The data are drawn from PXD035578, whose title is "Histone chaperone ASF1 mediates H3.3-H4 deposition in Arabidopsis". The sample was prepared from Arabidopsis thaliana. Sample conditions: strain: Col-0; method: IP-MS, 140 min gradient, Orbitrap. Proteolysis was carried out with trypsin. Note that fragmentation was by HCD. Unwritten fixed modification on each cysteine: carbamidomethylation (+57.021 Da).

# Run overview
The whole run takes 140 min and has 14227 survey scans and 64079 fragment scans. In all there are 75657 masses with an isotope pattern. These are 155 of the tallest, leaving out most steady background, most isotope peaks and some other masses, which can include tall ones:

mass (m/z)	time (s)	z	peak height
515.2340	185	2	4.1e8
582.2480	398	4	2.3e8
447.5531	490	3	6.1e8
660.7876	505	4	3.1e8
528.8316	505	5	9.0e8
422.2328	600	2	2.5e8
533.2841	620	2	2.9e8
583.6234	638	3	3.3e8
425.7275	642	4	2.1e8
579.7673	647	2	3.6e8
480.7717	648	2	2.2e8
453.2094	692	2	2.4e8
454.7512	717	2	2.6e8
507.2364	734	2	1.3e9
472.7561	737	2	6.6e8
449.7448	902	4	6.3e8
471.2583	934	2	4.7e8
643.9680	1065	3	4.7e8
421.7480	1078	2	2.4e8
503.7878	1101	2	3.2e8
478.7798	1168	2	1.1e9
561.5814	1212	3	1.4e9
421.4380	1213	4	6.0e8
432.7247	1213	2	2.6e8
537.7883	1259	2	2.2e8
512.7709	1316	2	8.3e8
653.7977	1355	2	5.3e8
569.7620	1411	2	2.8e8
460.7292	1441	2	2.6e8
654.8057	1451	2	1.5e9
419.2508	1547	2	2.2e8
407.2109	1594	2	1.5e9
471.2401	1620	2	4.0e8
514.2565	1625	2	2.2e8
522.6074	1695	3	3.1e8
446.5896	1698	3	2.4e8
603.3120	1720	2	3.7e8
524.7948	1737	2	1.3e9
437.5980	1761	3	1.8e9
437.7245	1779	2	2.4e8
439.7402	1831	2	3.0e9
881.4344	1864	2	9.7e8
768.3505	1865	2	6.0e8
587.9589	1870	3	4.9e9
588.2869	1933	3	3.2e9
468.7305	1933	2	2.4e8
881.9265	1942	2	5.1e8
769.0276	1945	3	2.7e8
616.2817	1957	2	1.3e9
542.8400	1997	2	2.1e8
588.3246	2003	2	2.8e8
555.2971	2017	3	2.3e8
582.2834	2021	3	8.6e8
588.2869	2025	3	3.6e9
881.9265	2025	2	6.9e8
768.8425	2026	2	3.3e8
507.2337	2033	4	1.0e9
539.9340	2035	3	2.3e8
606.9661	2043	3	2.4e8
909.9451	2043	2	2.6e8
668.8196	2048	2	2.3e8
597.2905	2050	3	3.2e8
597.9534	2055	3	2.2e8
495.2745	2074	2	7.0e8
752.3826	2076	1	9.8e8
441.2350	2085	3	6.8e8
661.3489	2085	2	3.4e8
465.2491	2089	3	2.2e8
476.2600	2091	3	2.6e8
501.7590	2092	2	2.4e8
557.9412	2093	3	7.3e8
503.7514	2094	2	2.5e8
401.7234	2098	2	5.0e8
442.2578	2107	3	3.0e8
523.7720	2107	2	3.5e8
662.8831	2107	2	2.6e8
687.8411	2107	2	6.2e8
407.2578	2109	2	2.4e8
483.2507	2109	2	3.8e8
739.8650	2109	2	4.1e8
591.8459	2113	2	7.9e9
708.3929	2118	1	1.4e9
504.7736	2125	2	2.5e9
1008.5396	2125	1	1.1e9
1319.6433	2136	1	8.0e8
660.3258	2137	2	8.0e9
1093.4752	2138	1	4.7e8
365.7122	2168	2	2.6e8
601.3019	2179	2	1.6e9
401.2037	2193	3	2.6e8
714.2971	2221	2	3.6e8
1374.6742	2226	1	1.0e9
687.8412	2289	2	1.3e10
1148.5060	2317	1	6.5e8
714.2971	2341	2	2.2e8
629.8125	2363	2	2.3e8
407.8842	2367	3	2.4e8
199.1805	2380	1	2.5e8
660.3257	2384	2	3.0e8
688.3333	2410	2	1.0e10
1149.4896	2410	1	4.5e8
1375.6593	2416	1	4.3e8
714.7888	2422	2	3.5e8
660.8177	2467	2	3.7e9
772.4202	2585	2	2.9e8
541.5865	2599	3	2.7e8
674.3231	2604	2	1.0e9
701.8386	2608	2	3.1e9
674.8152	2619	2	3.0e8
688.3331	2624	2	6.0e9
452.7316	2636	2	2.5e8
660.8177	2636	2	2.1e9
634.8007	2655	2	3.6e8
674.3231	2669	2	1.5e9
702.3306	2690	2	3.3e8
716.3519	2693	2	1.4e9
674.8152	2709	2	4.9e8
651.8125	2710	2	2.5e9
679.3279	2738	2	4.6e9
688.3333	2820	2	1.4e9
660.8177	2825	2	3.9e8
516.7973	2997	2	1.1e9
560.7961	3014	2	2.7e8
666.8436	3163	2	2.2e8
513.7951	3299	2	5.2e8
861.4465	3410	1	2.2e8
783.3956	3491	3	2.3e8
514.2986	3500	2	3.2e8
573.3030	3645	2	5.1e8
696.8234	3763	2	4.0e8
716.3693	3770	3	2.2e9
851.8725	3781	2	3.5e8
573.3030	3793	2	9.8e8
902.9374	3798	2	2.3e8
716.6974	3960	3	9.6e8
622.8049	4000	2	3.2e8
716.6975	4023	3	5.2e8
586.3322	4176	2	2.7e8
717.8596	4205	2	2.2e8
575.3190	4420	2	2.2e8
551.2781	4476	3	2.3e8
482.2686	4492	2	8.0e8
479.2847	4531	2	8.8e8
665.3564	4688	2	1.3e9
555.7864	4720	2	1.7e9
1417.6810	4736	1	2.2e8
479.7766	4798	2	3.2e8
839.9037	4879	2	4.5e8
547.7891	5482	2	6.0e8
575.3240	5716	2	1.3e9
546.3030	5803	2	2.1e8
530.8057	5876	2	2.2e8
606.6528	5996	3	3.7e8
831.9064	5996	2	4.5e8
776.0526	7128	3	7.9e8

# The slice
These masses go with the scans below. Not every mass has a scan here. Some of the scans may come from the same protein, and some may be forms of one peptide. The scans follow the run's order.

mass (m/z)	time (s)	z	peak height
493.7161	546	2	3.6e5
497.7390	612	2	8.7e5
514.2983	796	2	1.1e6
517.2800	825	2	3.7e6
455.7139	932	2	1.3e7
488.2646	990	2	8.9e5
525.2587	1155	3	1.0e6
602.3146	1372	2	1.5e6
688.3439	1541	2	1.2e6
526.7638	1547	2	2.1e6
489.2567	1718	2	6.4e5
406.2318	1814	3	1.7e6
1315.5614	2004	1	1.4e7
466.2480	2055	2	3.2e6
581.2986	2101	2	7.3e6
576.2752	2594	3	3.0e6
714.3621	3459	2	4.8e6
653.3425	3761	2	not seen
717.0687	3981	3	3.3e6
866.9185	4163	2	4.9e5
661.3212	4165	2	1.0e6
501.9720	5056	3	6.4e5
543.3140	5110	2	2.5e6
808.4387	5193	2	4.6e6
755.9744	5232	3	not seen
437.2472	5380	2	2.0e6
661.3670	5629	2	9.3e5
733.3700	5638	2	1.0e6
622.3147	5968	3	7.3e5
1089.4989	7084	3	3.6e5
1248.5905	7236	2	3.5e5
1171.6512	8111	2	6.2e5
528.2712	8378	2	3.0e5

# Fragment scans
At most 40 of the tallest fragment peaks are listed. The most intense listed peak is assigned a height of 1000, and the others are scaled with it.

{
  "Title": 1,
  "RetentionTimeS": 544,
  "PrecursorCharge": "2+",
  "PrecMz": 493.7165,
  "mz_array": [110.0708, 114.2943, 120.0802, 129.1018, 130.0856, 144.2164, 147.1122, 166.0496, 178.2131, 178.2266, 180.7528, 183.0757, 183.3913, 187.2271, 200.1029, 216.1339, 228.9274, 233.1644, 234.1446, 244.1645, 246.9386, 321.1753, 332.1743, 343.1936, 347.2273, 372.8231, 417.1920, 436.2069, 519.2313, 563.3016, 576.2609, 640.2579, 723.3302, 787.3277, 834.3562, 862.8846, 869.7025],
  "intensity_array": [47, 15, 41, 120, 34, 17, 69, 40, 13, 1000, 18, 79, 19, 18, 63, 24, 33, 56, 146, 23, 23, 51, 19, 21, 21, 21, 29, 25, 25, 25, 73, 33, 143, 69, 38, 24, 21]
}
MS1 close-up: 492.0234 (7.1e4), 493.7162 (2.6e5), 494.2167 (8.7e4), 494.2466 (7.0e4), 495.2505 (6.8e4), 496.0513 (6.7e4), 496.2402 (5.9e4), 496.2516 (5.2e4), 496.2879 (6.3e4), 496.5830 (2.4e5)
Peak identities: 147.11 = y1 +K | 234.14 = y2 +S | 321.18 = y3 +S | 436.21 = y4 +D | 640.26 = y6 +GM(ox) | 787.33 = y7 +F | 200.10 = b2 +AQ | 129.10 = y1-H2O | 130.09 = y1-NH3 | 216.13 = y2-H2O | 576.26 = y6-CH4SO | 723.33 = y7-CH4SO | 183.08 = b2-NH3 | 120.08 = imm(F)
Putative IDs:
- AQFGM(ox)DSSK, 99%
Protein: Coatomer subunit gamma (At4g34450, Q0WW26)

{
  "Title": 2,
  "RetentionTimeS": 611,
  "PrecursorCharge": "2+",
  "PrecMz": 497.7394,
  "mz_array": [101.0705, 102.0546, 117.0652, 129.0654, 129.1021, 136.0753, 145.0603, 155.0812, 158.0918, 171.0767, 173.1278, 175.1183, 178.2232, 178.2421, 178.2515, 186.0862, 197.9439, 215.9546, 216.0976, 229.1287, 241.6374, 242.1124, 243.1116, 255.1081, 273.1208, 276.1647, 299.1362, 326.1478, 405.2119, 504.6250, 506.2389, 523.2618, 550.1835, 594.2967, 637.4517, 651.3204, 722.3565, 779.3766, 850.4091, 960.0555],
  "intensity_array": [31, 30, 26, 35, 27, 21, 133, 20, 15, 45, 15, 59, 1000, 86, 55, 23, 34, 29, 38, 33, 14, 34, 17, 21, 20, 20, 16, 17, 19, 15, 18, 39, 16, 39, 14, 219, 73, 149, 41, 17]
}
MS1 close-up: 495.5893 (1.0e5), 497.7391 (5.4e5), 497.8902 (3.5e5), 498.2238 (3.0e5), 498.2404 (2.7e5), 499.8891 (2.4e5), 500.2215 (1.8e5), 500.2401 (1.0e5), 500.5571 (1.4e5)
Peak identities: 175.12 = y1 +R | 523.26 = y4 +NYA | 594.30 = y5 +A | 651.32 = y6 +G | 722.36 = y7 +A | 779.38 = y8 +G | 850.41 = y9 +A | 145.06 = b2 +SG | 216.10 = b3 +A | 273.12 = b4 +G | 158.09 = y1-NH3 | 229.13 = y2-NH3 | 506.24 = y4-NH3 | 255.11 = b4-H2O | 326.15 = b5-H2O | 117.07 = a2 | 186.09 = int. GAG | 136.08 = imm(Y)
Putative IDs:
- SGAGAGANYAR, 99%
Protein: Probable pectate lyase 8 (At3g07010, Q9M8Z8)

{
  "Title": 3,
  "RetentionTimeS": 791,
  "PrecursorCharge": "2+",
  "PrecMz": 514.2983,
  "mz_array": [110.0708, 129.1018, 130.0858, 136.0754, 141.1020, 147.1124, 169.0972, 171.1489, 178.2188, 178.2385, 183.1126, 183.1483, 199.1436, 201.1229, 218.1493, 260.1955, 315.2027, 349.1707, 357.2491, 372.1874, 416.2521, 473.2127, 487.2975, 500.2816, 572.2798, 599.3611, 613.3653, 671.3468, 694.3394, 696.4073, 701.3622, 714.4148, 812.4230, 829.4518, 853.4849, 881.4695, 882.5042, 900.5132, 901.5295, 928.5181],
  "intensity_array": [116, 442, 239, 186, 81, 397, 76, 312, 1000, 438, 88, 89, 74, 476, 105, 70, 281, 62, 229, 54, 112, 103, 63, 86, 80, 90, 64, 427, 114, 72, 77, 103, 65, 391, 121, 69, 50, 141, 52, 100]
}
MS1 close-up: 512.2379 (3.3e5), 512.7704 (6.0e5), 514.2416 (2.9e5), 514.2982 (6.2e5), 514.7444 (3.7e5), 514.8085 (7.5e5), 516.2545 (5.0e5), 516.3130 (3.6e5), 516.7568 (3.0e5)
Peak identities: 147.11 = y1 +K | 260.20 = y2 +L | 357.25 = y3 +P | 829.45 = y7 | 928.52 = y8 +V | 199.14 = b2 +VV | 671.35 = b6 | 129.10 = y1-H2O | 130.09 = y1-NH3 | 812.42 = y7-NH3 | 171.15 = a2 | 473.21 = int. SNRD
Putative IDs:
- VVSNRDPLK, 99%
Protein: Glyceraldehyde-3-phosphate dehydrogenase GAPB, chloroplastic (GAPB, P25857)
Another precursor seems to contribute: KGSGGLITPAK (2+), giving 218.15 = y2 | 315.20 = y3 | 416.25 = y4 | 500.28 = b6 | 613.37 = b7 | 714.41 = b8 | 882.50 = b10 | 900.51 = y10

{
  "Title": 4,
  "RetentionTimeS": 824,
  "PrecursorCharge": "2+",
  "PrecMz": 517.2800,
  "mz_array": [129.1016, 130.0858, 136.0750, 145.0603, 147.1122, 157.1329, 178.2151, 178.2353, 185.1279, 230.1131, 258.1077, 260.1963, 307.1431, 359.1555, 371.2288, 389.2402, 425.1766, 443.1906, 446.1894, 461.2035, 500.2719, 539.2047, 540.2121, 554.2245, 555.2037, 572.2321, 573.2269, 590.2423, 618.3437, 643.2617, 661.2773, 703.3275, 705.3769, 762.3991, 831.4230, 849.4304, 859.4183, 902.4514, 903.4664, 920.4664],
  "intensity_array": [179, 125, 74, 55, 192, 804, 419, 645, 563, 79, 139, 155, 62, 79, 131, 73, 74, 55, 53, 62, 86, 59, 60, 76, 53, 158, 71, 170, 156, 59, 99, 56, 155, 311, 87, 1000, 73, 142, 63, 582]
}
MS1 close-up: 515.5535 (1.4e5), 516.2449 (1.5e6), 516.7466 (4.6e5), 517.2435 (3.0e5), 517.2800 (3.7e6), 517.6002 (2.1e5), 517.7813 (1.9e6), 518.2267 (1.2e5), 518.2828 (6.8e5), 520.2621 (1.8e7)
Peak identities: 147.11 = y1 +K | 260.20 = y2 +I | 389.24 = y3 +E | 618.34 = y5 +TQ | 705.38 = y6 +S | 762.40 = y7 +G | 849.43 = y8 +S | 920.47 = y9 +A | 185.13 = b2 +IA | 129.10 = y1-H2O | 130.09 = y1-NH3 | 371.23 = y3-H2O | 500.27 = y4-NH3 | 831.42 = y8-H2O | 902.45 = y9-H2O | 157.13 = a2 | 145.06 = int. SG | 230.11 = int. TQ | 258.11 = int. QE | 359.16 = int. TQE | 446.19 = int. STQE
Putative IDs:
- IASGSTQEIK, 99%
Protein: Heat shock 70 kDa protein 7, chloroplastic (HSP70-7, Q9LTX9)

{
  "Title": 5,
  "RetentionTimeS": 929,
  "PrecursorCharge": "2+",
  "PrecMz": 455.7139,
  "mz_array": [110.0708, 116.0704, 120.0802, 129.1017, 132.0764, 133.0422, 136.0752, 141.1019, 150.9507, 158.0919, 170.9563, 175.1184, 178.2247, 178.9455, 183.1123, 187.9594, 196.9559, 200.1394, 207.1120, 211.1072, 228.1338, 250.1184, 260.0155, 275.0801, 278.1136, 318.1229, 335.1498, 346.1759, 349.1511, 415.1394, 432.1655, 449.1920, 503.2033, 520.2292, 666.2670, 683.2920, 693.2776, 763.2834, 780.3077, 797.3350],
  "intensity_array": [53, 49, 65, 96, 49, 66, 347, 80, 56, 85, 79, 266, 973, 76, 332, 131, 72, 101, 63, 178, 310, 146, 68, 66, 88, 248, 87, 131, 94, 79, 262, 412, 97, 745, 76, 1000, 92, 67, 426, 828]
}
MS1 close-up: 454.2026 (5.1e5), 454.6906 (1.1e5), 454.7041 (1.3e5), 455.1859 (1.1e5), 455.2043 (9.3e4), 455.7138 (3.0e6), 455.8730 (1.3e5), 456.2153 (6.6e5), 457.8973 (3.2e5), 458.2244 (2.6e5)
Peak identities: 175.12 = y1 +R | 335.15 = y2 +C | 449.19 = y3 +N | 520.23 = y4 +A | 683.29 = y5 +Y | 797.34 = y6 +N | 228.13 = b2 +IN | 158.09 = y1-NH3 | 318.12 = y2-NH3 | 432.17 = y3-NH3 | 503.20 = y4-NH3 | 666.27 = y5-NH3 | 780.31 = y6-NH3 | 211.11 = b2-NH3 | 200.14 = a2 | 250.12 = int. NY-CO | 275.08 = int. NC | 278.11 = int. NY | 349.15 = int. NYA | 133.04 = imm(C(cam)) | 136.08 = imm(Y)
Putative IDs:
- INYANCR, 99%
Protein: Vegetative storage protein 2 (VSP2, O82122)

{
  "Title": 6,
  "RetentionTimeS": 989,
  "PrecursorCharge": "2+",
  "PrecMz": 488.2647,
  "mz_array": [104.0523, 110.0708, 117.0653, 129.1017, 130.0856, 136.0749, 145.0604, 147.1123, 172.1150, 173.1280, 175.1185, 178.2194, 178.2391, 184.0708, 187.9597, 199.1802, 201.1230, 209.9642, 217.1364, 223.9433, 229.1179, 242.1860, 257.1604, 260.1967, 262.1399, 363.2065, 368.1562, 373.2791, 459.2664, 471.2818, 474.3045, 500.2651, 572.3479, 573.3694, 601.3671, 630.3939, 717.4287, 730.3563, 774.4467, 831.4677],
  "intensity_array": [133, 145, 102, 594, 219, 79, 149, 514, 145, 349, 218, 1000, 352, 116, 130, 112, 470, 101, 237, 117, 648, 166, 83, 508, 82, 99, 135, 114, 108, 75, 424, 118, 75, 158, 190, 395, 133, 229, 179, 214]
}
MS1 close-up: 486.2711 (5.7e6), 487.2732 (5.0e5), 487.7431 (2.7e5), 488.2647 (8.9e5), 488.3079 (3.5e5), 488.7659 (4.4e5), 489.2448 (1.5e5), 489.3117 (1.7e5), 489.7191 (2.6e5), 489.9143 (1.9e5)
Peak identities: 175.12 = y1 +R | 474.30 = y4 +TVV | 573.37 = y5 +V | 630.39 = y6 +G | 717.43 = y7 +S | 774.45 = y8 +G | 831.47 = y9 +G | 145.06 = b2 +GS | 257.16 = y2-NH3 | 184.07 = b3-H2O | 117.07 = a2
Putative IDs:
- GSGGSGVTVVR, 99%
Protein: Homeobox-DDT domain protein RLT2 (RLT2, Q9FFH1)

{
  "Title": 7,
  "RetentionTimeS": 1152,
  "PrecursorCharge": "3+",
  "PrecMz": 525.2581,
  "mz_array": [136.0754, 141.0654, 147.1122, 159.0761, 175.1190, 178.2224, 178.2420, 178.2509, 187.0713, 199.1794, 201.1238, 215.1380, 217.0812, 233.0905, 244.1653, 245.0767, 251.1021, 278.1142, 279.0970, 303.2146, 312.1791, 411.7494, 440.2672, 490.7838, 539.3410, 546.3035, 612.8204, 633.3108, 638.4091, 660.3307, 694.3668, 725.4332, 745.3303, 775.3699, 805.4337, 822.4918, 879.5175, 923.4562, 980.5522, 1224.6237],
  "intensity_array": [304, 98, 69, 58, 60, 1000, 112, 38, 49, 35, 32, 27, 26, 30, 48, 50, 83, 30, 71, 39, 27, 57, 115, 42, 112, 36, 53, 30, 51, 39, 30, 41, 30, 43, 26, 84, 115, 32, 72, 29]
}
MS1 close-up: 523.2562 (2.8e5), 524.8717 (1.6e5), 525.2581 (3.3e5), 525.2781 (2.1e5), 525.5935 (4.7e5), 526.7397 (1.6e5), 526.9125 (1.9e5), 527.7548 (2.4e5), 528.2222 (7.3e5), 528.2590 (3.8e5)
Peak identities: 147.11 = y1 +K | 303.21 = y2 +R | 440.27 = y3 +H | 539.34 = y4 +V | 638.41 = y5 +V | 725.43 = y6 +S | 822.49 = y7 +P | 411.75 = y7++ | 879.52 = y8 +G | 980.55 = y9 +T | 490.78 = y9++ | 1224.62 = y11 +DE | 612.82 = y11++ | 187.07 = b2 +AD | 546.30 = y10-H2O++ | 159.08 = a2 | 136.08 = imm(Y)
Putative IDs:
- ADYDETGPSVVHRK, 99%
Protein: Actin-related protein 7 (ARP7, Q8L4Y5)

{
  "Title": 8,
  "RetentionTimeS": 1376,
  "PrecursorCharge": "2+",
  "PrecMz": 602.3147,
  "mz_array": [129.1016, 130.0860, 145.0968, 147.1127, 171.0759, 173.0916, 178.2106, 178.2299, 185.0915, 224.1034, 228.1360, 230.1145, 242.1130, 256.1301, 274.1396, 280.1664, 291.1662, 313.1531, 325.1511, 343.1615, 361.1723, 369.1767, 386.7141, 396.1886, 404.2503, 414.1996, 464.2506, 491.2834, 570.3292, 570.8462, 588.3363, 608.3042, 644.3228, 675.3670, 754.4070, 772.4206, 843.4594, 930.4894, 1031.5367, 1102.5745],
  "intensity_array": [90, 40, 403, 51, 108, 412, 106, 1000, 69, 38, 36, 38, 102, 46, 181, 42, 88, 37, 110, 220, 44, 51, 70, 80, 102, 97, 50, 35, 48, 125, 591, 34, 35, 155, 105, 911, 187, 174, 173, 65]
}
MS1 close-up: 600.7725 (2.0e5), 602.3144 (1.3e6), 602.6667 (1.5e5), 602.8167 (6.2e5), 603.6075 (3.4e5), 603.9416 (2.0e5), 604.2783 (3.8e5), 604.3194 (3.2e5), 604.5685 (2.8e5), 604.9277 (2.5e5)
Peak identities: 147.11 = y1 +K | 675.37 = y7 | 1031.54 = y11 | 1102.57 = y12 +A | 173.09 = b2 +TA | 230.11 = b3 +G | 129.10 = y1-H2O | 130.09 = y1-NH3 | 145.10 = a2 | 224.10 = int. GPS-H2O | 242.11 = int. GPS | 313.15 = int. AGPS | 343.16 = int. GPST
Putative IDs:
- TAGDLAGPSTSVK, 85%
Protein: Uncharacterized protein (C24_LOCUS6107, A0A5S9WTR4)

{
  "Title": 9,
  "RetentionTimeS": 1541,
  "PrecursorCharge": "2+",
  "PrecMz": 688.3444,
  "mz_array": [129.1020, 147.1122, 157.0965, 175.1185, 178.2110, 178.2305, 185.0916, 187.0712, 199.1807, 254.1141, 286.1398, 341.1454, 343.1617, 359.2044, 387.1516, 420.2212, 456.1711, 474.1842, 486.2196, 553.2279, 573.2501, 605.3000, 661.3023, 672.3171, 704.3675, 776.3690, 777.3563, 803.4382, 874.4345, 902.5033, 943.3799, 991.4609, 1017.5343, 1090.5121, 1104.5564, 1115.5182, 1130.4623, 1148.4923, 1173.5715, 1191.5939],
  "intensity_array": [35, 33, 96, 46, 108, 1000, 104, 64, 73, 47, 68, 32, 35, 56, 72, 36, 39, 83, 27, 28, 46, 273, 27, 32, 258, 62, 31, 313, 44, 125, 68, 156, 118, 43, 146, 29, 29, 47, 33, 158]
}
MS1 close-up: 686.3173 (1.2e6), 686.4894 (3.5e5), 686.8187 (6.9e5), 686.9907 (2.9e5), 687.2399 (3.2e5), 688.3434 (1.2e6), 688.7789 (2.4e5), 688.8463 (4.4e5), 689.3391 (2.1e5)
Peak identities: 175.12 = y1 +R | 420.22 = y4 +STG | 605.30 = y6 +GQ | 704.37 = y7 +V | 803.44 = y8 +V | 902.50 = y9 +V | 1017.53 = y10 +D | 1104.56 = y11 +S | 1191.59 = y12 +S | 185.09 = b2 +SP | 474.18 = b5 +SSD | 573.25 = b6 +V | 672.32 = b7 +V | 1173.57 = y12-H2O | 254.11 = b3-H2O | 341.15 = b4-H2O | 456.17 = b5-H2O | 157.10 = a2 | 387.15 = int. PSSD | 486.22 = int. PSSDV
Putative IDs:
- SPSSDVVVGQSTGR, 99%
Protein: hypothetical protein (AT9943_LOCUS11738, A0A7G2EPM8)

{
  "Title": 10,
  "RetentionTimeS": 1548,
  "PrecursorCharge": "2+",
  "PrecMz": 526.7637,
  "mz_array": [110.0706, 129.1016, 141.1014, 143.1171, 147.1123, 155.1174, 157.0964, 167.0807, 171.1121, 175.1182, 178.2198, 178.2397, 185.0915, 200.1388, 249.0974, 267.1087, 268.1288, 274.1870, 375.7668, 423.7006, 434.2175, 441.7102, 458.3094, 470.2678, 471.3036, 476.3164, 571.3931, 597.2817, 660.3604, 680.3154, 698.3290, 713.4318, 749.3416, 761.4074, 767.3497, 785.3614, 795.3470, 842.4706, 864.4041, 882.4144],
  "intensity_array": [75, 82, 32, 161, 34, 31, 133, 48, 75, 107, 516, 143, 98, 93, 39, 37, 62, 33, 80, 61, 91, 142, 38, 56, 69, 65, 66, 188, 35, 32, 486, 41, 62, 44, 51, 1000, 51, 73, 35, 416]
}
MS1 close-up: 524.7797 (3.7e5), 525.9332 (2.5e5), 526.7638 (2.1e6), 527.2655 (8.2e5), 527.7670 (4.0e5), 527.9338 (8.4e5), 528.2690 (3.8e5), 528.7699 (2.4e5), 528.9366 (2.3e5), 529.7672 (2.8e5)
Peak identities: 175.12 = y1 +R | 274.19 = y2 +V | 434.22 = y3 +C | 597.28 = y4 +Y | 698.33 = y5 +T | 785.36 = y6 +S | 882.41 = y7 +P | 441.71 = y7++ | 171.11 = b2 +VA | 680.32 = y5-H2O | 767.35 = y6-H2O | 864.40 = y7-H2O | 143.12 = a2 | 157.10 = int. PS-CO | 167.08 = int. PS-H2O | 185.09 = int. PS
Putative IDs:
- VAPSTYCVR, 99%
Protein: Homeobox-DDT domain protein RLT2 (RLT2, Q9FFH1)

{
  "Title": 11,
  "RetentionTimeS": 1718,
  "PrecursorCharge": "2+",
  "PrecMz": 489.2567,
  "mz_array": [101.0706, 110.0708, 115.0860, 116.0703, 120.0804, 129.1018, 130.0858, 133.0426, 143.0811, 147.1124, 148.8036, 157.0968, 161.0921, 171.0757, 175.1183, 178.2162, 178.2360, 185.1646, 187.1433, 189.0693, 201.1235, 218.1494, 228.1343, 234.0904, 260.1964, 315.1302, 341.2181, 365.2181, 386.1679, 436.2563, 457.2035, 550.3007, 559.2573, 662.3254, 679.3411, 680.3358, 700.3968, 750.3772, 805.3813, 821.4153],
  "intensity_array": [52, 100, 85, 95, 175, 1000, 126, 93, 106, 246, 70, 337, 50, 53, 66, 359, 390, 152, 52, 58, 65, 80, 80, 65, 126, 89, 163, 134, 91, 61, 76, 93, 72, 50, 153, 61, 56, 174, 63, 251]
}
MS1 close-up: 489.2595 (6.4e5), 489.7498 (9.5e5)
Peak identities: 147.11 = y1 +K | 218.15 = y2 +A | 365.22 = y3 +F | 436.26 = y4 +A | 550.30 = y5 +N | 679.34 = y6 +E | 750.38 = y7 +A | 821.42 = y8 +A | 157.10 = b2 +GV | 228.13 = b3 +A | 130.09 = y1-NH3 | 201.12 = y2-NH3 | 129.10 = a2 | 115.09 = int. AA-CO | 143.08 = int. AA | 315.13 = int. AEN | 386.17 = int. AAEN | 120.08 = imm(F)
Putative IDs:
- GVAAENAFAK, 99%
Protein: Homeobox-DDT domain protein RLT2 (RLT2, Q9FFH1)

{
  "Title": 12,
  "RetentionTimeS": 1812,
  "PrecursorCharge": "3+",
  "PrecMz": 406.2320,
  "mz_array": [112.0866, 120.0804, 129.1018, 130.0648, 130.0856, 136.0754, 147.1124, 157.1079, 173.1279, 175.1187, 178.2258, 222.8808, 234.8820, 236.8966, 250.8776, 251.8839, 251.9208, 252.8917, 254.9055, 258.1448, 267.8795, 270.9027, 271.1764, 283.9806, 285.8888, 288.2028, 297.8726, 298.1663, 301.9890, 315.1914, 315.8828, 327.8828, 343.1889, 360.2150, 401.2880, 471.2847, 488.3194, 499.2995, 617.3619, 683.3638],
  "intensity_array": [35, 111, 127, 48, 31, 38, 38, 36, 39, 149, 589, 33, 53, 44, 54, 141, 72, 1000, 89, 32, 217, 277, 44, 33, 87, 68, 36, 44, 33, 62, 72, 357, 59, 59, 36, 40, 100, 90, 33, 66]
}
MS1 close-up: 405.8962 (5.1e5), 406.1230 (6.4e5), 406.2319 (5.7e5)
Peak identities: 175.12 = y1 +R | 288.20 = y2 +I | 401.29 = y3 +L | 488.32 = y4 +S | 617.36 = y5 +E | 343.19 = b2 +RW | 471.28 = b3 +K | 157.11 = y1-H2O | 271.18 = y2-NH3 | 315.19 = a2 | 112.09 = imm(R-NH3)
Putative IDs:
- RWKEESLIR, 90%
Protein: Homeobox-DDT domain protein RLT2 (RLT2, Q9FFH1)

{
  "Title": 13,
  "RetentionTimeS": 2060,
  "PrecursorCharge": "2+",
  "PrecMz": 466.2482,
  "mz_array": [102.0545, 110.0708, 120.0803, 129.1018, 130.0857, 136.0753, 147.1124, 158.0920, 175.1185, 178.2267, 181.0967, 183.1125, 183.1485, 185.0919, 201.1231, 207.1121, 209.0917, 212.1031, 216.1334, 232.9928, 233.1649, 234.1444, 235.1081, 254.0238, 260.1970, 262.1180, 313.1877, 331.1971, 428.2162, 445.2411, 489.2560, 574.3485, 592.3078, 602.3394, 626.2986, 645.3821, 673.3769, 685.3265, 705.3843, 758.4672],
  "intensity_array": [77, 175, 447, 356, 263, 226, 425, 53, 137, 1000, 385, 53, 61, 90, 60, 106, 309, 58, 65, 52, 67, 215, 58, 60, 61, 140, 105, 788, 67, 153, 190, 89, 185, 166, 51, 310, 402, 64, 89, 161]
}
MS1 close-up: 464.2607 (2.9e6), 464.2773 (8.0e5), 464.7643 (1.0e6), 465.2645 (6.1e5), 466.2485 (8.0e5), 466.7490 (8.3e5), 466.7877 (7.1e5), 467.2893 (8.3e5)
Peak identities: 147.11 = y1 +K | 234.14 = y2 +S | 331.20 = y3 +P | 445.24 = y4 +N | 592.31 = y5 +F | 129.10 = y1-H2O | 130.09 = y1-NH3 | 216.13 = y2-H2O | 313.19 = y3-H2O | 428.22 = y4-NH3 | 209.09 = b2-H2O | 102.05 = a1 | 185.09 = int. PS | 212.10 = int. NP | 262.12 = int. FN | 120.08 = imm(F)
Putative IDs:
- EPIFNPSK, 99%
Protein: Aspartyl protease family protein At5g10770 (At5g10770, Q8S9J6)

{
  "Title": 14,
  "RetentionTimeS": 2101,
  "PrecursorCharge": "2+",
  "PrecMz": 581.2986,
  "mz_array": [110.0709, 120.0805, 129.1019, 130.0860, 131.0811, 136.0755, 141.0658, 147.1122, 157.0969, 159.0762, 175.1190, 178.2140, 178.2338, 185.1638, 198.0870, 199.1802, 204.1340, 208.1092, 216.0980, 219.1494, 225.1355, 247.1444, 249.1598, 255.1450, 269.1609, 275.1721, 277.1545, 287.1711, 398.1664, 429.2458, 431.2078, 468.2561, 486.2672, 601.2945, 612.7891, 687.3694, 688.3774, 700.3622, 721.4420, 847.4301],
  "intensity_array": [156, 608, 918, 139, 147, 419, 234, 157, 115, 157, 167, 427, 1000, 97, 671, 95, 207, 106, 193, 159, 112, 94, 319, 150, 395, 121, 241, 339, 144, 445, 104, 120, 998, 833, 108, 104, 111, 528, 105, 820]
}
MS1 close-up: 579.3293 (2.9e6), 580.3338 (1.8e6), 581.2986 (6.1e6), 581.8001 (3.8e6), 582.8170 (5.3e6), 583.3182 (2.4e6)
Peak identities: 147.11 = y1 +K | 204.13 = y2 +G | 275.17 = y3 +A | 429.25 = y5 +PG | 486.27 = y6 +G | 601.29 = y7 +D | 700.36 = y8 +V | 847.43 = y9 +F | 159.08 = b2 +GT | 216.10 = b3 +G | 129.10 = y1-H2O | 130.09 = y1-NH3 | 141.07 = b2-H2O | 198.09 = b3-H2O | 131.08 = a2 | 157.10 = int. GV | 219.15 = int. VF-CO | 247.14 = int. VF | 120.08 = imm(F)
Putative IDs:
- GTGVFVDGPGAGK, 99%
Protein: Glyceraldehyde-3-phosphate dehydrogenase GAPB, chloroplastic (GAPB, P25857)

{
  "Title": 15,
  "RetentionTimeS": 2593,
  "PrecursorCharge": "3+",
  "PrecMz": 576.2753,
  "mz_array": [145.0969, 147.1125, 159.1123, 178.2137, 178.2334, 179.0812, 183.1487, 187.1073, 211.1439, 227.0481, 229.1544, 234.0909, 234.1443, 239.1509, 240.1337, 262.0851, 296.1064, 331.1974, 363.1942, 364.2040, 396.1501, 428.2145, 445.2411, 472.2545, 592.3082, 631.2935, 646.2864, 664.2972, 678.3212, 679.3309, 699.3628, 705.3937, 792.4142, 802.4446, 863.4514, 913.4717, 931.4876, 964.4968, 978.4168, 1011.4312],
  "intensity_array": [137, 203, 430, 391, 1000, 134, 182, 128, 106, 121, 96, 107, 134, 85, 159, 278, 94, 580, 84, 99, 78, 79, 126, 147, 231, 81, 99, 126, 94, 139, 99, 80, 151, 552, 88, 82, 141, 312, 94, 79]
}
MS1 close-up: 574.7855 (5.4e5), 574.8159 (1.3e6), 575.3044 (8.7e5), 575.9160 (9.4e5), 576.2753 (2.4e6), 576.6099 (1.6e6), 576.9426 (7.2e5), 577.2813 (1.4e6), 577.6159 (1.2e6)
Relative to scan 13, this peptide measures about 795.32 Da heavier. Shared peaks include scan 13's y1, y2, y3, y4 and y5.
Peak identities: 147.11 = y1 +K | 234.14 = y2 +S | 331.20 = y3 +P | 445.24 = y4 +N | 592.31 = y5 +F | 705.39 = y6 +I | 802.44 = y7 +P | 931.49 = y8 +E | 262.09 = b2 +TC | 428.21 = y4-NH3 | 913.47 = y8-H2O | 234.09 = a2 | 472.25 = int. PIFN
Putative IDs:
- TCYDQKEPIFNPSK, 99%
Protein: Aspartyl protease family protein At5g10770 (At5g10770, Q8S9J6)

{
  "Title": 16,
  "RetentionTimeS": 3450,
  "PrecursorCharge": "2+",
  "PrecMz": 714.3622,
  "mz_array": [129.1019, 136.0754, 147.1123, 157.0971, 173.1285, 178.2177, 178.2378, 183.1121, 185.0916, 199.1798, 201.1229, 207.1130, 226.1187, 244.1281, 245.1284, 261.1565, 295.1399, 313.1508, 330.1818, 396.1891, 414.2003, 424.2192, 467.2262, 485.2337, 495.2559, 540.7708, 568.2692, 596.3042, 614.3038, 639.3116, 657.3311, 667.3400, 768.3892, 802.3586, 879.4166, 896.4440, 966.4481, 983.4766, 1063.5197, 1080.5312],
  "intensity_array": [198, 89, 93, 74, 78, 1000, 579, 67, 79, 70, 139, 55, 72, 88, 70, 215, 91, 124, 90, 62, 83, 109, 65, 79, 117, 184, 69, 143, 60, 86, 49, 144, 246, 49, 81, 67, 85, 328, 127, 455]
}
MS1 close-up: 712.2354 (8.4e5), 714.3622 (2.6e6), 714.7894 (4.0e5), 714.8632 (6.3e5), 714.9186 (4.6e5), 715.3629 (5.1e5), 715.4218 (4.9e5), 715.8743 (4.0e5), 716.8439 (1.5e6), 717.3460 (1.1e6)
Peak identities: 147.11 = y1 +K | 261.16 = y2 +N | 424.22 = y3 +Y | 495.26 = y4 +A | 596.30 = y5 +T | 667.34 = y6 +A | 768.39 = y7 +T | 896.44 = y8 +Q | 983.48 = y9 +S | 1080.53 = y10 +P | 540.77 = y10++ | 614.30 = y11++ +F | 201.12 = b2 +LS | 129.10 = y1-H2O | 244.13 = y2-NH3 | 879.42 = y8-NH3 | 966.45 = y9-NH3 | 183.11 = b2-H2O | 330.18 = b3-H2O | 173.13 = a2 | 157.10 = int. PS-CO | 185.09 = int. PS | 245.13 = int. FP | 295.14 = int. PSQ-H2O | 313.15 = int. PSQ | 414.20 = int. PSQT | 485.23 = int. PSQTA | 136.08 = imm(Y)
Putative IDs:
- LSFPSQTATAYNK, 99%
Protein: Aspartyl protease family protein At5g10770 (At5g10770, Q8S9J6)

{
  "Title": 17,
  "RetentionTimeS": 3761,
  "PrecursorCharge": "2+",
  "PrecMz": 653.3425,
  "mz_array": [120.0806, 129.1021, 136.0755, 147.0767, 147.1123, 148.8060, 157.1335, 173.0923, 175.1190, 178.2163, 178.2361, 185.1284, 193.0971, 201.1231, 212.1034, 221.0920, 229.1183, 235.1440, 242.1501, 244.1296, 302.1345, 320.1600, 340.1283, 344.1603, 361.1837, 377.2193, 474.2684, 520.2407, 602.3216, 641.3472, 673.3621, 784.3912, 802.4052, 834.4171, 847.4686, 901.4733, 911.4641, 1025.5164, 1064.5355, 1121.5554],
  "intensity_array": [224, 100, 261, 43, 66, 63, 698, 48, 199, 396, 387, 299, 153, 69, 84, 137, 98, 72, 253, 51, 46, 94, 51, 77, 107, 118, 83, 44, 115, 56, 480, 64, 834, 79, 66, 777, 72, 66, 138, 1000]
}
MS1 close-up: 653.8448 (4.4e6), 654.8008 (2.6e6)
Peak identities: 175.12 = y1 +R | 361.18 = y3 +GE | 474.27 = y4 +L | 602.32 = y5 +Q | 673.36 = y6 +A | 802.41 = y7 +E | 901.47 = y8 +V | 1064.54 = y9 +Y | 1121.56 = y10 +G | 185.13 = b2 +AI | 242.15 = b3 +G | 344.16 = y3-NH3 | 784.39 = y7-H2O | 157.13 = a2 | 193.10 = int. GY-CO | 201.12 = int. VE-CO | 221.09 = int. GY | 229.12 = int. VE | 320.16 = int. GYV | 136.08 = imm(Y)
Putative IDs:
- AIGYVEAQLGER, 99%
Protein: Homeobox-DDT domain protein RLT2 (RLT2, Q9FFH1)

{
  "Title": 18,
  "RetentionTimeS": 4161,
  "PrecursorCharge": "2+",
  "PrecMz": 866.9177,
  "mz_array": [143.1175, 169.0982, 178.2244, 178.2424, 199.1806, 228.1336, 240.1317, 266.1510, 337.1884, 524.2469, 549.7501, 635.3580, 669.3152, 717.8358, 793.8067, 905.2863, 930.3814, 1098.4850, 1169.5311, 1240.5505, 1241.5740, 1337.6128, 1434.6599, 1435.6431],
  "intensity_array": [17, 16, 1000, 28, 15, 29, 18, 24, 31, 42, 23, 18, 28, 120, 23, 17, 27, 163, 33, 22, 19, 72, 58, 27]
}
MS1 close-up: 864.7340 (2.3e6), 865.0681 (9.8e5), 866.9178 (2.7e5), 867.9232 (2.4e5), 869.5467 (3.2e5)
Peak identities: 524.25 = y4 | 930.38 = y8 | 1098.49 = y10 +PA | 549.75 = y10++ | 1169.53 = y11 +A | 1240.55 = y12 +A | 1337.61 = y13 +P | 669.32 = y13++ | 1434.66 = y14 +P | 717.84 = y14++ | 228.13 = b3 +GLG | 635.36 = b8 | 143.12 = a2 | 266.15 = int. APP | 337.19 = int. APPA
Putative IDs:
- GLGAPPAAPASGFDGYER, 90%
Protein: Coatomer subunit gamma (At4g34450, Q0WW26)

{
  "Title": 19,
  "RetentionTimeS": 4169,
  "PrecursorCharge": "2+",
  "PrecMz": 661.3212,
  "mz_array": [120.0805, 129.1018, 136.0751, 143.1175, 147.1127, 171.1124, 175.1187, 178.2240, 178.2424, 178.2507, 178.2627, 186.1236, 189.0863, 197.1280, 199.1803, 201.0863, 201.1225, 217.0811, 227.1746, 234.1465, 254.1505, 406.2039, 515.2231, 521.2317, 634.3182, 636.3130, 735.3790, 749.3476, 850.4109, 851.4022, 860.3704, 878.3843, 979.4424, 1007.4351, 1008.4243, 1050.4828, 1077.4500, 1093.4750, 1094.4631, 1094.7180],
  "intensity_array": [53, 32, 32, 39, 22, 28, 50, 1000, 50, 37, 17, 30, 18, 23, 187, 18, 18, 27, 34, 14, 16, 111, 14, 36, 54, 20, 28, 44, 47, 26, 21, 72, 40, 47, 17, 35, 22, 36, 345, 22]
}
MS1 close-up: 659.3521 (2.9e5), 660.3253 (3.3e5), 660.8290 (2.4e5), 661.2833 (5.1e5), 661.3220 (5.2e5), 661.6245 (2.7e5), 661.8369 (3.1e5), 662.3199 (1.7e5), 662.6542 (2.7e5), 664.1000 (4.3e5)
Peak identities: 175.12 = y1 +R | 636.31 = y5 | 735.38 = y6 +V | 850.41 = y7 +D | 979.44 = y8 +E | 1050.48 = y9 +A | 171.11 = b2 +GL | 254.15 = b3-H2O | 143.12 = a2 | 120.08 = imm(F)
Putative IDs:
- GLTAEDVNEAFR, 90%
Protein: Glyceraldehyde-3-phosphate dehydrogenase GAPB, chloroplastic (GAPB, P25857)

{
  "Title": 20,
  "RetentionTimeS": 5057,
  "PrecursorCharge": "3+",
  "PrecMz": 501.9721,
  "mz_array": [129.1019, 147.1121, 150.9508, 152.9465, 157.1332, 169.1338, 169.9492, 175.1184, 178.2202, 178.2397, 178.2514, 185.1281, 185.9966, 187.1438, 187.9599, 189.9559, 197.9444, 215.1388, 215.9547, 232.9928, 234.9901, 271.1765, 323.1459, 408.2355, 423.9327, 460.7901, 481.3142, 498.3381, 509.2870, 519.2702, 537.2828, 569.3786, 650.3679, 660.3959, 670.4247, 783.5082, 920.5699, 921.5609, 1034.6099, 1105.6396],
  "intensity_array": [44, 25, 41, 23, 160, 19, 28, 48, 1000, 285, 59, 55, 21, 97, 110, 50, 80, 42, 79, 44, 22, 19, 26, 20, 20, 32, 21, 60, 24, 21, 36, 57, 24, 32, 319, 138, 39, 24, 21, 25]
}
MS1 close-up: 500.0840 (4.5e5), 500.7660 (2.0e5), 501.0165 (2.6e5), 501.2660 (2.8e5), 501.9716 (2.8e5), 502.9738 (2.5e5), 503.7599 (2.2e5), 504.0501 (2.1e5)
Peak identities: 175.12 = y1 +R | 498.34 = y4 +PIL | 569.38 = y5 +A | 670.42 = y6 +T | 783.51 = y7 +I | 920.57 = y8 +H | 460.79 = y8++ | 1034.61 = y9 +N | 1105.64 = y10 +A | 660.40 = y12++ +TL | 185.13 = b2 +AL | 271.18 = y2-NH3 | 481.31 = y4-NH3 | 509.29 = y9-NH3++ | 157.13 = a2 | 323.15 = int. ANH
Putative IDs:
- ALTLANHITAPILR, 99%
Protein: hypothetical protein (AT9943_LOCUS11738, A0A7G2EPM8)

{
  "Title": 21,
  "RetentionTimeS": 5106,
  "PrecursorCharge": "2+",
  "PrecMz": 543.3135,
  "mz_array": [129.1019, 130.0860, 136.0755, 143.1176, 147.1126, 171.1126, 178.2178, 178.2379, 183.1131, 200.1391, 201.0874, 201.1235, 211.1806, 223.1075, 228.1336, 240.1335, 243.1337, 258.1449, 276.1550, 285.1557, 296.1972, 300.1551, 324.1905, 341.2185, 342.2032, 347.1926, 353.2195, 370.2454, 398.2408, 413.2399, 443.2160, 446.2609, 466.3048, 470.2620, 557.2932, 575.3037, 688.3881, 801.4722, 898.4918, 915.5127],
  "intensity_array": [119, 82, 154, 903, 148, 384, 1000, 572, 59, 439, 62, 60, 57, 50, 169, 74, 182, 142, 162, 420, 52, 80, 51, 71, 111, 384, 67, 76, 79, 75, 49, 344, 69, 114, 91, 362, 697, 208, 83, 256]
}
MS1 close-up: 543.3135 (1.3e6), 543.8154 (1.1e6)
Peak identities: 147.11 = y1 +K | 276.16 = y2 +E | 347.19 = y3 +A | 446.26 = y4 +V | 575.30 = y5 +E | 688.39 = y6 +L | 801.47 = y7 +I | 915.51 = y8 +N | 171.11 = b2 +GL | 285.16 = b3 +N | 398.24 = b4 +I | 129.10 = y1-H2O | 130.09 = y1-NH3 | 258.14 = y2-H2O | 557.29 = y5-H2O | 898.49 = y8-NH3 | 143.12 = a2 | 370.25 = a4 | 200.14 = int. LN-CO | 201.09 = int. AE | 228.13 = int. LN | 243.13 = int. LE | 300.16 = int. EVA | 324.19 = int. LEV-H2O | 341.22 = int. LNI | 342.20 = int. LEV | 413.24 = int. LEVA | 470.26 = int. NILE
Putative IDs:
- GLNILEVAEK, 99%
Protein: Homeobox-DDT domain protein RLT2 (RLT2, Q9FFH1)

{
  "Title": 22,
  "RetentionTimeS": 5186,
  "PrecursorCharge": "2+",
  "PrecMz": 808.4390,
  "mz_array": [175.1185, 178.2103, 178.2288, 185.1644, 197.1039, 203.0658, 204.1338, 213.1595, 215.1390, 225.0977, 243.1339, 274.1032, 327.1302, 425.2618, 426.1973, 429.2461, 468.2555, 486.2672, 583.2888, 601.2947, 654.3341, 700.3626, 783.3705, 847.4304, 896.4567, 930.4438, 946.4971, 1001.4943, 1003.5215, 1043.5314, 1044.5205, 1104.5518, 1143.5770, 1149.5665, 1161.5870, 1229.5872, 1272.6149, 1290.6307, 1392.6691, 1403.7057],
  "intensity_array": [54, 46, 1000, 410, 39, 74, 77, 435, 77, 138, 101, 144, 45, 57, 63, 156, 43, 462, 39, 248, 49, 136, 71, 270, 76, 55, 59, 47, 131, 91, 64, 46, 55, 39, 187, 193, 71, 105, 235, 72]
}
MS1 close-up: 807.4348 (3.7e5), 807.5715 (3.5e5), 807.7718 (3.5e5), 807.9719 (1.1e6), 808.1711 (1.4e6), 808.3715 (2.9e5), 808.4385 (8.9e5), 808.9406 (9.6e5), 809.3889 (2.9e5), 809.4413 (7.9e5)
Compared with scan 14, the neutral mass is about 454.28 Da heavier. Recurring here: scan 14's y2, y5, y6, y7, y8 and y9.
Peak identities: 204.13 = y2 +GK | 429.25 = y5 +PGA | 486.27 = y6 +G | 601.29 = y7 +D | 700.36 = y8 +V | 847.43 = y9 +F | 946.50 = y10 +V | 1003.52 = y11 +G | 1161.59 = y13 +GT | 1290.63 = y14 +E | 1403.71 = y15 +I | 213.16 = b2 +IV | 583.29 = y7-H2O | 1143.58 = y13-H2O | 1272.61 = y14-H2O | 185.16 = a2 | 215.14 = int. IE-CO | 243.13 = int. IE | 327.13 = int. DGPG
Putative IDs:
- IVIEGTGVFVDGPGAGK, 99%
Protein: Glyceraldehyde-3-phosphate dehydrogenase GAPB, chloroplastic (GAPB, P25857)

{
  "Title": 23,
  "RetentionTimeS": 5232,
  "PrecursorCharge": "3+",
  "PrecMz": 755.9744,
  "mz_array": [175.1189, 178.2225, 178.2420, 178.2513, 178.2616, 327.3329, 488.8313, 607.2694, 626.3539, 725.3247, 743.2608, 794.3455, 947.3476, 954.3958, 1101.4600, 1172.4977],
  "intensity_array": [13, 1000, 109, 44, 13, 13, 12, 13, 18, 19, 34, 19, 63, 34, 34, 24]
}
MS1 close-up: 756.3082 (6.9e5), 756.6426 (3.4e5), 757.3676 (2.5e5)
Peak identities: 175.12 = y1 +R | 725.32 = y6 | 954.40 = y8 +ND | 1101.46 = y9 +F | 1172.50 = y10 +A | 743.26 = b8 | 947.35 = b10 +FG
Putative IDs:
- HGSSSDGDFGFAFNDSNFSDR, 90%
Protein: BTB/POZ domain-containing protein POB1 (POB1, Q9FPW6)

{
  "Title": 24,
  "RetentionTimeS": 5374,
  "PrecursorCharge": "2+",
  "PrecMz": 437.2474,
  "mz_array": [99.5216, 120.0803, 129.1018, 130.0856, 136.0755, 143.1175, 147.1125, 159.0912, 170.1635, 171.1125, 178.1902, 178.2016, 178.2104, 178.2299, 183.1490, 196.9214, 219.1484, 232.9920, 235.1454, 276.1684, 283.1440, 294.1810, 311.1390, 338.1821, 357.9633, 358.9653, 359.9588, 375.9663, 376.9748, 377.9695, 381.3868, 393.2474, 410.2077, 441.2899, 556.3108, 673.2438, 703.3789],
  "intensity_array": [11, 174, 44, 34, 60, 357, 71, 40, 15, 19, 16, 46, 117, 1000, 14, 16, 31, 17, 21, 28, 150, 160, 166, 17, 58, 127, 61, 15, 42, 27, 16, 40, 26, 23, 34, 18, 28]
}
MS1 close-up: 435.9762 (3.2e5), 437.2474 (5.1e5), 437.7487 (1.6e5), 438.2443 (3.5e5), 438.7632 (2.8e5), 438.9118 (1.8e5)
Peak identities: 147.11 = y1 +K | 294.18 = y2 +F | 393.25 = y3 +V | 556.31 = y4 +Y | 703.38 = y5 +F | 171.11 = b2 +GI | 129.10 = y1-H2O | 130.09 = y1-NH3 | 276.17 = y2-H2O | 143.12 = a2 | 410.21 = int. FYV | 120.08 = imm(F) | 136.08 = imm(Y)
Putative IDs:
- GIFYVFK, 99%
Protein: Aspartyl protease family protein At5g10770 (At5g10770, Q8S9J6)

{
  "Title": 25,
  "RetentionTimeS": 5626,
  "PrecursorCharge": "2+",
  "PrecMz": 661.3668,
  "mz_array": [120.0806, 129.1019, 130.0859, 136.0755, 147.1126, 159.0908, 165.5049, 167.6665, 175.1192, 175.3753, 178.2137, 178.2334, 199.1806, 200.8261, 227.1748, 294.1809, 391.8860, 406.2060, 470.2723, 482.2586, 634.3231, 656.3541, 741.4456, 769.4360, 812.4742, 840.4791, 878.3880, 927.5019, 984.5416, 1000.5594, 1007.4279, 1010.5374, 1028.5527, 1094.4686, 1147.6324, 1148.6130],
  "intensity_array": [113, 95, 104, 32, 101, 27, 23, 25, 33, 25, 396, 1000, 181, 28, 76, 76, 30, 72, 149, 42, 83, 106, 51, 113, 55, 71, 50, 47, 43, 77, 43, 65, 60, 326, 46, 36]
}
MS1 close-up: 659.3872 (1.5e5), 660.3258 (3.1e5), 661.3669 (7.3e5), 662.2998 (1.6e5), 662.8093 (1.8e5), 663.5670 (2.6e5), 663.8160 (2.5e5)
Peak identities: 147.11 = y1 +K | 294.18 = y2 +F | 482.26 = y4 +ST | 470.27 = b4 | 656.35 = b5 +W | 769.44 = b6 +L | 840.48 = b7 +A | 927.50 = b8 +S | 1028.55 = b9 +T | 129.10 = y1-H2O | 130.09 = y1-NH3 | 1010.54 = b9-H2O | 741.45 = a6 | 812.47 = a7 | 1000.56 = a9 | 120.08 = imm(F) | 159.09 = imm(W)
Putative IDs:
- RVVDWLASTFK, 99%
Protein: Heat shock 70 kDa protein 7, chloroplastic (HSP70-7, Q9LTX9)

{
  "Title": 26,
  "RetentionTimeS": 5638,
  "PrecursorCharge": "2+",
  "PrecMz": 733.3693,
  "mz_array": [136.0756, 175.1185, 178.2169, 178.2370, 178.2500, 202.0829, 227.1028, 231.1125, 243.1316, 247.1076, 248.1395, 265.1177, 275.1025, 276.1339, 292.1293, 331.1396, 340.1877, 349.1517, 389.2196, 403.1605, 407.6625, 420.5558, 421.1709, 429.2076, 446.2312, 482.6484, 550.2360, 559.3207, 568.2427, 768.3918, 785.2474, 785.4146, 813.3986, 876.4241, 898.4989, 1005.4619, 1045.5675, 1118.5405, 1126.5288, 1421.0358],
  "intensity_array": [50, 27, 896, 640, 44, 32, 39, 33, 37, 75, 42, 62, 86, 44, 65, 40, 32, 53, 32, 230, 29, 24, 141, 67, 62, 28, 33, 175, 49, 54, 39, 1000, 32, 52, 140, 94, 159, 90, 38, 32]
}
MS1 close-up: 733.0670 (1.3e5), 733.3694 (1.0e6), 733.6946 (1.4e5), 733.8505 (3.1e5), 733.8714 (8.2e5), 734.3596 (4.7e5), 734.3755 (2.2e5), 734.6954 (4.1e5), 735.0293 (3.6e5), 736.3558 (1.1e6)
Peak identities: 175.12 = y1 +R | 446.23 = y4 +PSS | 559.32 = y5 +L | 785.41 = y7 +PE | 898.50 = y8 +I | 1045.57 = y9 +F | 421.17 = b3 +EYQ | 568.24 = b4 +F | 429.21 = y4-NH3 | 768.39 = y7-NH3 | 275.10 = b2-H2O | 403.16 = b3-H2O | 550.24 = b4-H2O | 265.12 = a2 | 227.10 = int. PE | 243.13 = int. EL | 248.14 = int. QF-CO | 276.13 = int. QF | 292.13 = int. YQ | 340.19 = int. IPE | 389.22 = int. QFI | 136.08 = imm(Y)
Putative IDs:
- EYQFIPELPSSR, 99%
Protein: Homeobox-DDT domain protein RLT2 (RLT2, Q9FFH1)

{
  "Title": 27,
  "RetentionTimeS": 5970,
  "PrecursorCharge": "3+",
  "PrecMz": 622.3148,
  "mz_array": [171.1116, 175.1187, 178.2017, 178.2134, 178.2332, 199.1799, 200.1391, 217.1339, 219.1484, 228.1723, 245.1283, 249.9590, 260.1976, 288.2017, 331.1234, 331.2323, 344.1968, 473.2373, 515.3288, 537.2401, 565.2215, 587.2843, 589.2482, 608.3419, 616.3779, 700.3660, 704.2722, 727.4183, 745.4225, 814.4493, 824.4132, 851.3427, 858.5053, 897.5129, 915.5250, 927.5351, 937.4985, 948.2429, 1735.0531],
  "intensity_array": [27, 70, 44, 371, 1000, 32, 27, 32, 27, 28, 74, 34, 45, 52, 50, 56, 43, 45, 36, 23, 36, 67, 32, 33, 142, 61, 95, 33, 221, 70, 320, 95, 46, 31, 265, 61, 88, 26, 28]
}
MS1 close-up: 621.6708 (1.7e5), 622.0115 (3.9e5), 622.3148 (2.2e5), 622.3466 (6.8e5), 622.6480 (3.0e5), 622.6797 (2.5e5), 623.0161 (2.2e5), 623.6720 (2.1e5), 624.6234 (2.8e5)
Peak identities: 175.12 = y1 +R | 288.20 = y2 +L | 515.33 = y4 +NI | 616.38 = y5 +T | 745.42 = y6 +E | 858.51 = y7 +L | 915.53 = y8 +G | 589.25 = b5 | 704.27 = b6 +D | 851.34 = b7 +F | 897.51 = y8-H2O
Putative IDs:
- DKESEDFVGLETNILR, 99%
Protein: Homeobox-DDT domain protein RLT2 (RLT2, Q9FFH1)

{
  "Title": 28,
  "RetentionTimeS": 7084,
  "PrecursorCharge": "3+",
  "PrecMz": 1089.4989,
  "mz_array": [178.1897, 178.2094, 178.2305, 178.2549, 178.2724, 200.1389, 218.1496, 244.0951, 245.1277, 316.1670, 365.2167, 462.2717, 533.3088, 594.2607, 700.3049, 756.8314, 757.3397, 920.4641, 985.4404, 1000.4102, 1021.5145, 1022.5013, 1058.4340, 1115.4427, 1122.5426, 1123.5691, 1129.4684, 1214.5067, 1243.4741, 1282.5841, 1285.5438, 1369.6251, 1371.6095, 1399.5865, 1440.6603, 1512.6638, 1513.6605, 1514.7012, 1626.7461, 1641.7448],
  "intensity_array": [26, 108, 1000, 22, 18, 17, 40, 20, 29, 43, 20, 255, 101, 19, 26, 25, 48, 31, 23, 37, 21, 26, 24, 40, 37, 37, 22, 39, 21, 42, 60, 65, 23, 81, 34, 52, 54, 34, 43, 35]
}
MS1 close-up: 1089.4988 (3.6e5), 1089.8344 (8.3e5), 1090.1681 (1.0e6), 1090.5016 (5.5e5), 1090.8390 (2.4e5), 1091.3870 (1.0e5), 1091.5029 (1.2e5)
Peak identities: 218.15 = y2 +AK | 365.22 = y3 +F | 462.27 = y4 +P | 533.31 = y5 +A | 920.46 = y8 +NCL | 1021.51 = y9 +T | 1282.58 = y11 +CT | 1369.63 = y12 +S | 1440.66 = y13 +A | 1641.74 = y15 +SN | 1000.41 = b9 | 1115.44 = b10 +D | 1214.51 = b11 +V | 1285.54 = b12 +A | 1399.59 = b13 +N | 700.30 = b13++ | 1512.66 = b14 +I | 756.83 = b14++ | 200.14 = y2-H2O | 316.17 = int. APF | 1513.66 = b14 13C
Putative IDs:
- GVNEQDYGHDVANIISNASCTTNCLAPFAK, 99%
Protein: Glyceraldehyde-3-phosphate dehydrogenase GAPB, chloroplastic (GAPB, P25857)

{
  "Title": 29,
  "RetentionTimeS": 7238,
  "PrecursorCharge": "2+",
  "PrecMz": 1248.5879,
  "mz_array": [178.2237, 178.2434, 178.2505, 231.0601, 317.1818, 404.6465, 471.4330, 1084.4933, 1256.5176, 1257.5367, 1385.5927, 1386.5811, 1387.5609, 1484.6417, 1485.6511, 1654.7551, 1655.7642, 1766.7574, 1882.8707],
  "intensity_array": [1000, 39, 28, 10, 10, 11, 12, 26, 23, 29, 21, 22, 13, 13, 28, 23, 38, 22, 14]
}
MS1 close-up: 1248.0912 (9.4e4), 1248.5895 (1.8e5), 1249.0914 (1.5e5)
Peak identities: 1084.49 = y9 | 1256.52 = y11 +GD | 1385.59 = y12 +E | 1484.64 = y13 +V | 1654.76 = y15 +GL | 1485.65 = y13 13C | 1655.76 = y15 13C
Putative IDs:
- LGEQWVQGLVEGDYSNLSSEER as its M+1 isotope, 55%
Protein: Homeobox-DDT domain protein RLT2 (RLT2, Q9FFH1), if the peptide is right

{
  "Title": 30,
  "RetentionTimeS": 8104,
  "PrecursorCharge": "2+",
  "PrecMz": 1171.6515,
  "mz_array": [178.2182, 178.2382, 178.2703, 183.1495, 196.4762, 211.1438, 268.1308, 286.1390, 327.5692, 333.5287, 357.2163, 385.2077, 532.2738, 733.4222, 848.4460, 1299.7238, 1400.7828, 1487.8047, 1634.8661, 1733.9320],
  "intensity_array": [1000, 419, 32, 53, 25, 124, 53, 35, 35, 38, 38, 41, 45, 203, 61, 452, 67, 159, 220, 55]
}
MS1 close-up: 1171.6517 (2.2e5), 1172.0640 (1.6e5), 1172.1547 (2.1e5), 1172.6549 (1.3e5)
Peak identities: 733.42 = y7 | 848.45 = y8 +D | 1299.72 = y13 | 1400.78 = y14 +T | 1487.80 = y15 +S | 1634.87 = y16 +F | 1733.93 = y17 +V | 211.14 = b2 +LP | 183.15 = a2 | 268.13 = int. PST-H2O | 286.14 = int. PST | 385.21 = int. PSTV | 532.27 = int. PSTVF
Putative IDs:
- LPIPSTVFSTPGALIDSGTVITR, 90%
Protein: Aspartyl protease family protein At5g10770 (At5g10770, Q8S9J6)

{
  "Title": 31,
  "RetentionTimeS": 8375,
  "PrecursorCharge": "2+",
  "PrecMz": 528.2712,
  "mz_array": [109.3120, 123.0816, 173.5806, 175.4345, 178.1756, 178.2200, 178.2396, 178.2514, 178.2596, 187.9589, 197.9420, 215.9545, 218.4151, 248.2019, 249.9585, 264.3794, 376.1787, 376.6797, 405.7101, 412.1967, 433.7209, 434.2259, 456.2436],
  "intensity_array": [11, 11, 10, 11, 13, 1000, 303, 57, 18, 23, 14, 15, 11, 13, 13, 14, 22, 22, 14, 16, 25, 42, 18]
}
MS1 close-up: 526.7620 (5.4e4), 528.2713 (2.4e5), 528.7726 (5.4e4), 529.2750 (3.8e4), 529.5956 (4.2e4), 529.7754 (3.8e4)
Peak identities: no assignments
Putative IDs: no confident match

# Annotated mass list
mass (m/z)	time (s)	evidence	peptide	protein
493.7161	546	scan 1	AQFGM(ox)DSSK	At4g34450
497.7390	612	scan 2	SGAGAGANYAR	At3g07010
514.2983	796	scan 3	VVSNRDPLK	GAPB
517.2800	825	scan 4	IASGSTQEIK	HSP70-7
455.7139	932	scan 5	INYANCR	VSP2
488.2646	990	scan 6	GSGGSGVTVVR	RLT2
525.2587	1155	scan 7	ADYDETGPSVVHRK	ARP7
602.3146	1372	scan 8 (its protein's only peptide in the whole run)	TAGDLAGPSTSVK	Uncharacterized protein (A0A5S9WTR4) (rests on one peptide)
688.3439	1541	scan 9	SPSSDVVVGQSTGR	hypothetical protein (A0A7G2EPM8)
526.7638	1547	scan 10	VAPSTYCVR	RLT2
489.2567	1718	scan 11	GVAAENAFAK	RLT2
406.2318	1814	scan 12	RWKEESLIR	RLT2
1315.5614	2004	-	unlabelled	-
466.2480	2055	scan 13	EPIFNPSK	At5g10770
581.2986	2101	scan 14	GTGVFVDGPGAGK	GAPB
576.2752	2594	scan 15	TCYDQKEPIFNPSK	At5g10770
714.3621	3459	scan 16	LSFPSQTATAYNK	At5g10770
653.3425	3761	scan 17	AIGYVEAQLGER	RLT2
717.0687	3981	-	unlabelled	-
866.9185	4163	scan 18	GLGAPPAAPASGFDGYER	At4g34450
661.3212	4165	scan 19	GLTAEDVNEAFR	GAPB
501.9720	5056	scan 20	ALTLANHITAPILR	hypothetical protein (A0A7G2EPM8)
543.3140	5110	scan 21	GLNILEVAEK	RLT2
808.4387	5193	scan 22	IVIEGTGVFVDGPGAGK	GAPB
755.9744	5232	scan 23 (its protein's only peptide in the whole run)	HGSSSDGDFGFAFNDSNFSDR	POB1 (rests on one peptide)
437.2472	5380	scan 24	GIFYVFK	At5g10770
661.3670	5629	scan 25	RVVDWLASTFK	HSP70-7
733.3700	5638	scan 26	EYQFIPELPSSR	RLT2
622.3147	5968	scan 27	DKESEDFVGLETNILR	RLT2
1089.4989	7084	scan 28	GVNEQDYGHDVANIISNASCTTNCLAPFAK	GAPB
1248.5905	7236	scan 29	LGEQWVQGLVEGDYSNLSSEER as its M+1 isotope (uncertain)	RLT2, if the peptide is right
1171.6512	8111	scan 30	LPIPSTVFSTPGALIDSGTVITR	At5g10770
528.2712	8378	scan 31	unlabelled	-

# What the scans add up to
- Scans 1 and 18: 2 peptides of Coatomer subunit gamma (At4g34450, Q0WW26). These scans cover residues 607-624 and 852-860 of its 886 residues.
- Scans 3, 14, 19, 22 and 28: 5 peptides of Glyceraldehyde-3-phosphate dehydrogenase GAPB, chloroplastic (GAPB, P25857). These scans cover residues 156-164, 174-190, 216-245 and 335-346 of its 447 residues.
- Scans 4 and 25: 2 peptides of Heat shock 70 kDa protein 7, chloroplastic (HSP70-7, Q9LTX9). These scans cover residues 306-316 and 647-656 of its 718 residues.
- Scans 6, 10, 11, 12, 17, 21, 26 and 27: 8 peptides of Homeobox-DDT domain protein RLT2 (RLT2, Q9FFH1). These scans cover residues 118-128, 140-151, 210-221, 668-677, 713-722, 755-763, 963-971 and 1417-1432 of its 1694 residues. Scan 29 may belong here too.
- Scans 9 and 20: 2 peptides of hypothetical protein (AT9943_LOCUS11738, A0A7G2EPM8). These scans cover residues 123-136 and 464-477 of its 761 residues.
- Scans 13, 15, 16, 24 and 30: 5 peptides of Aspartyl protease family protein At5g10770 (At5g10770, Q8S9J6). These scans cover residues 166-179, 269-281, 337-359 and 421-427 of its 474 residues.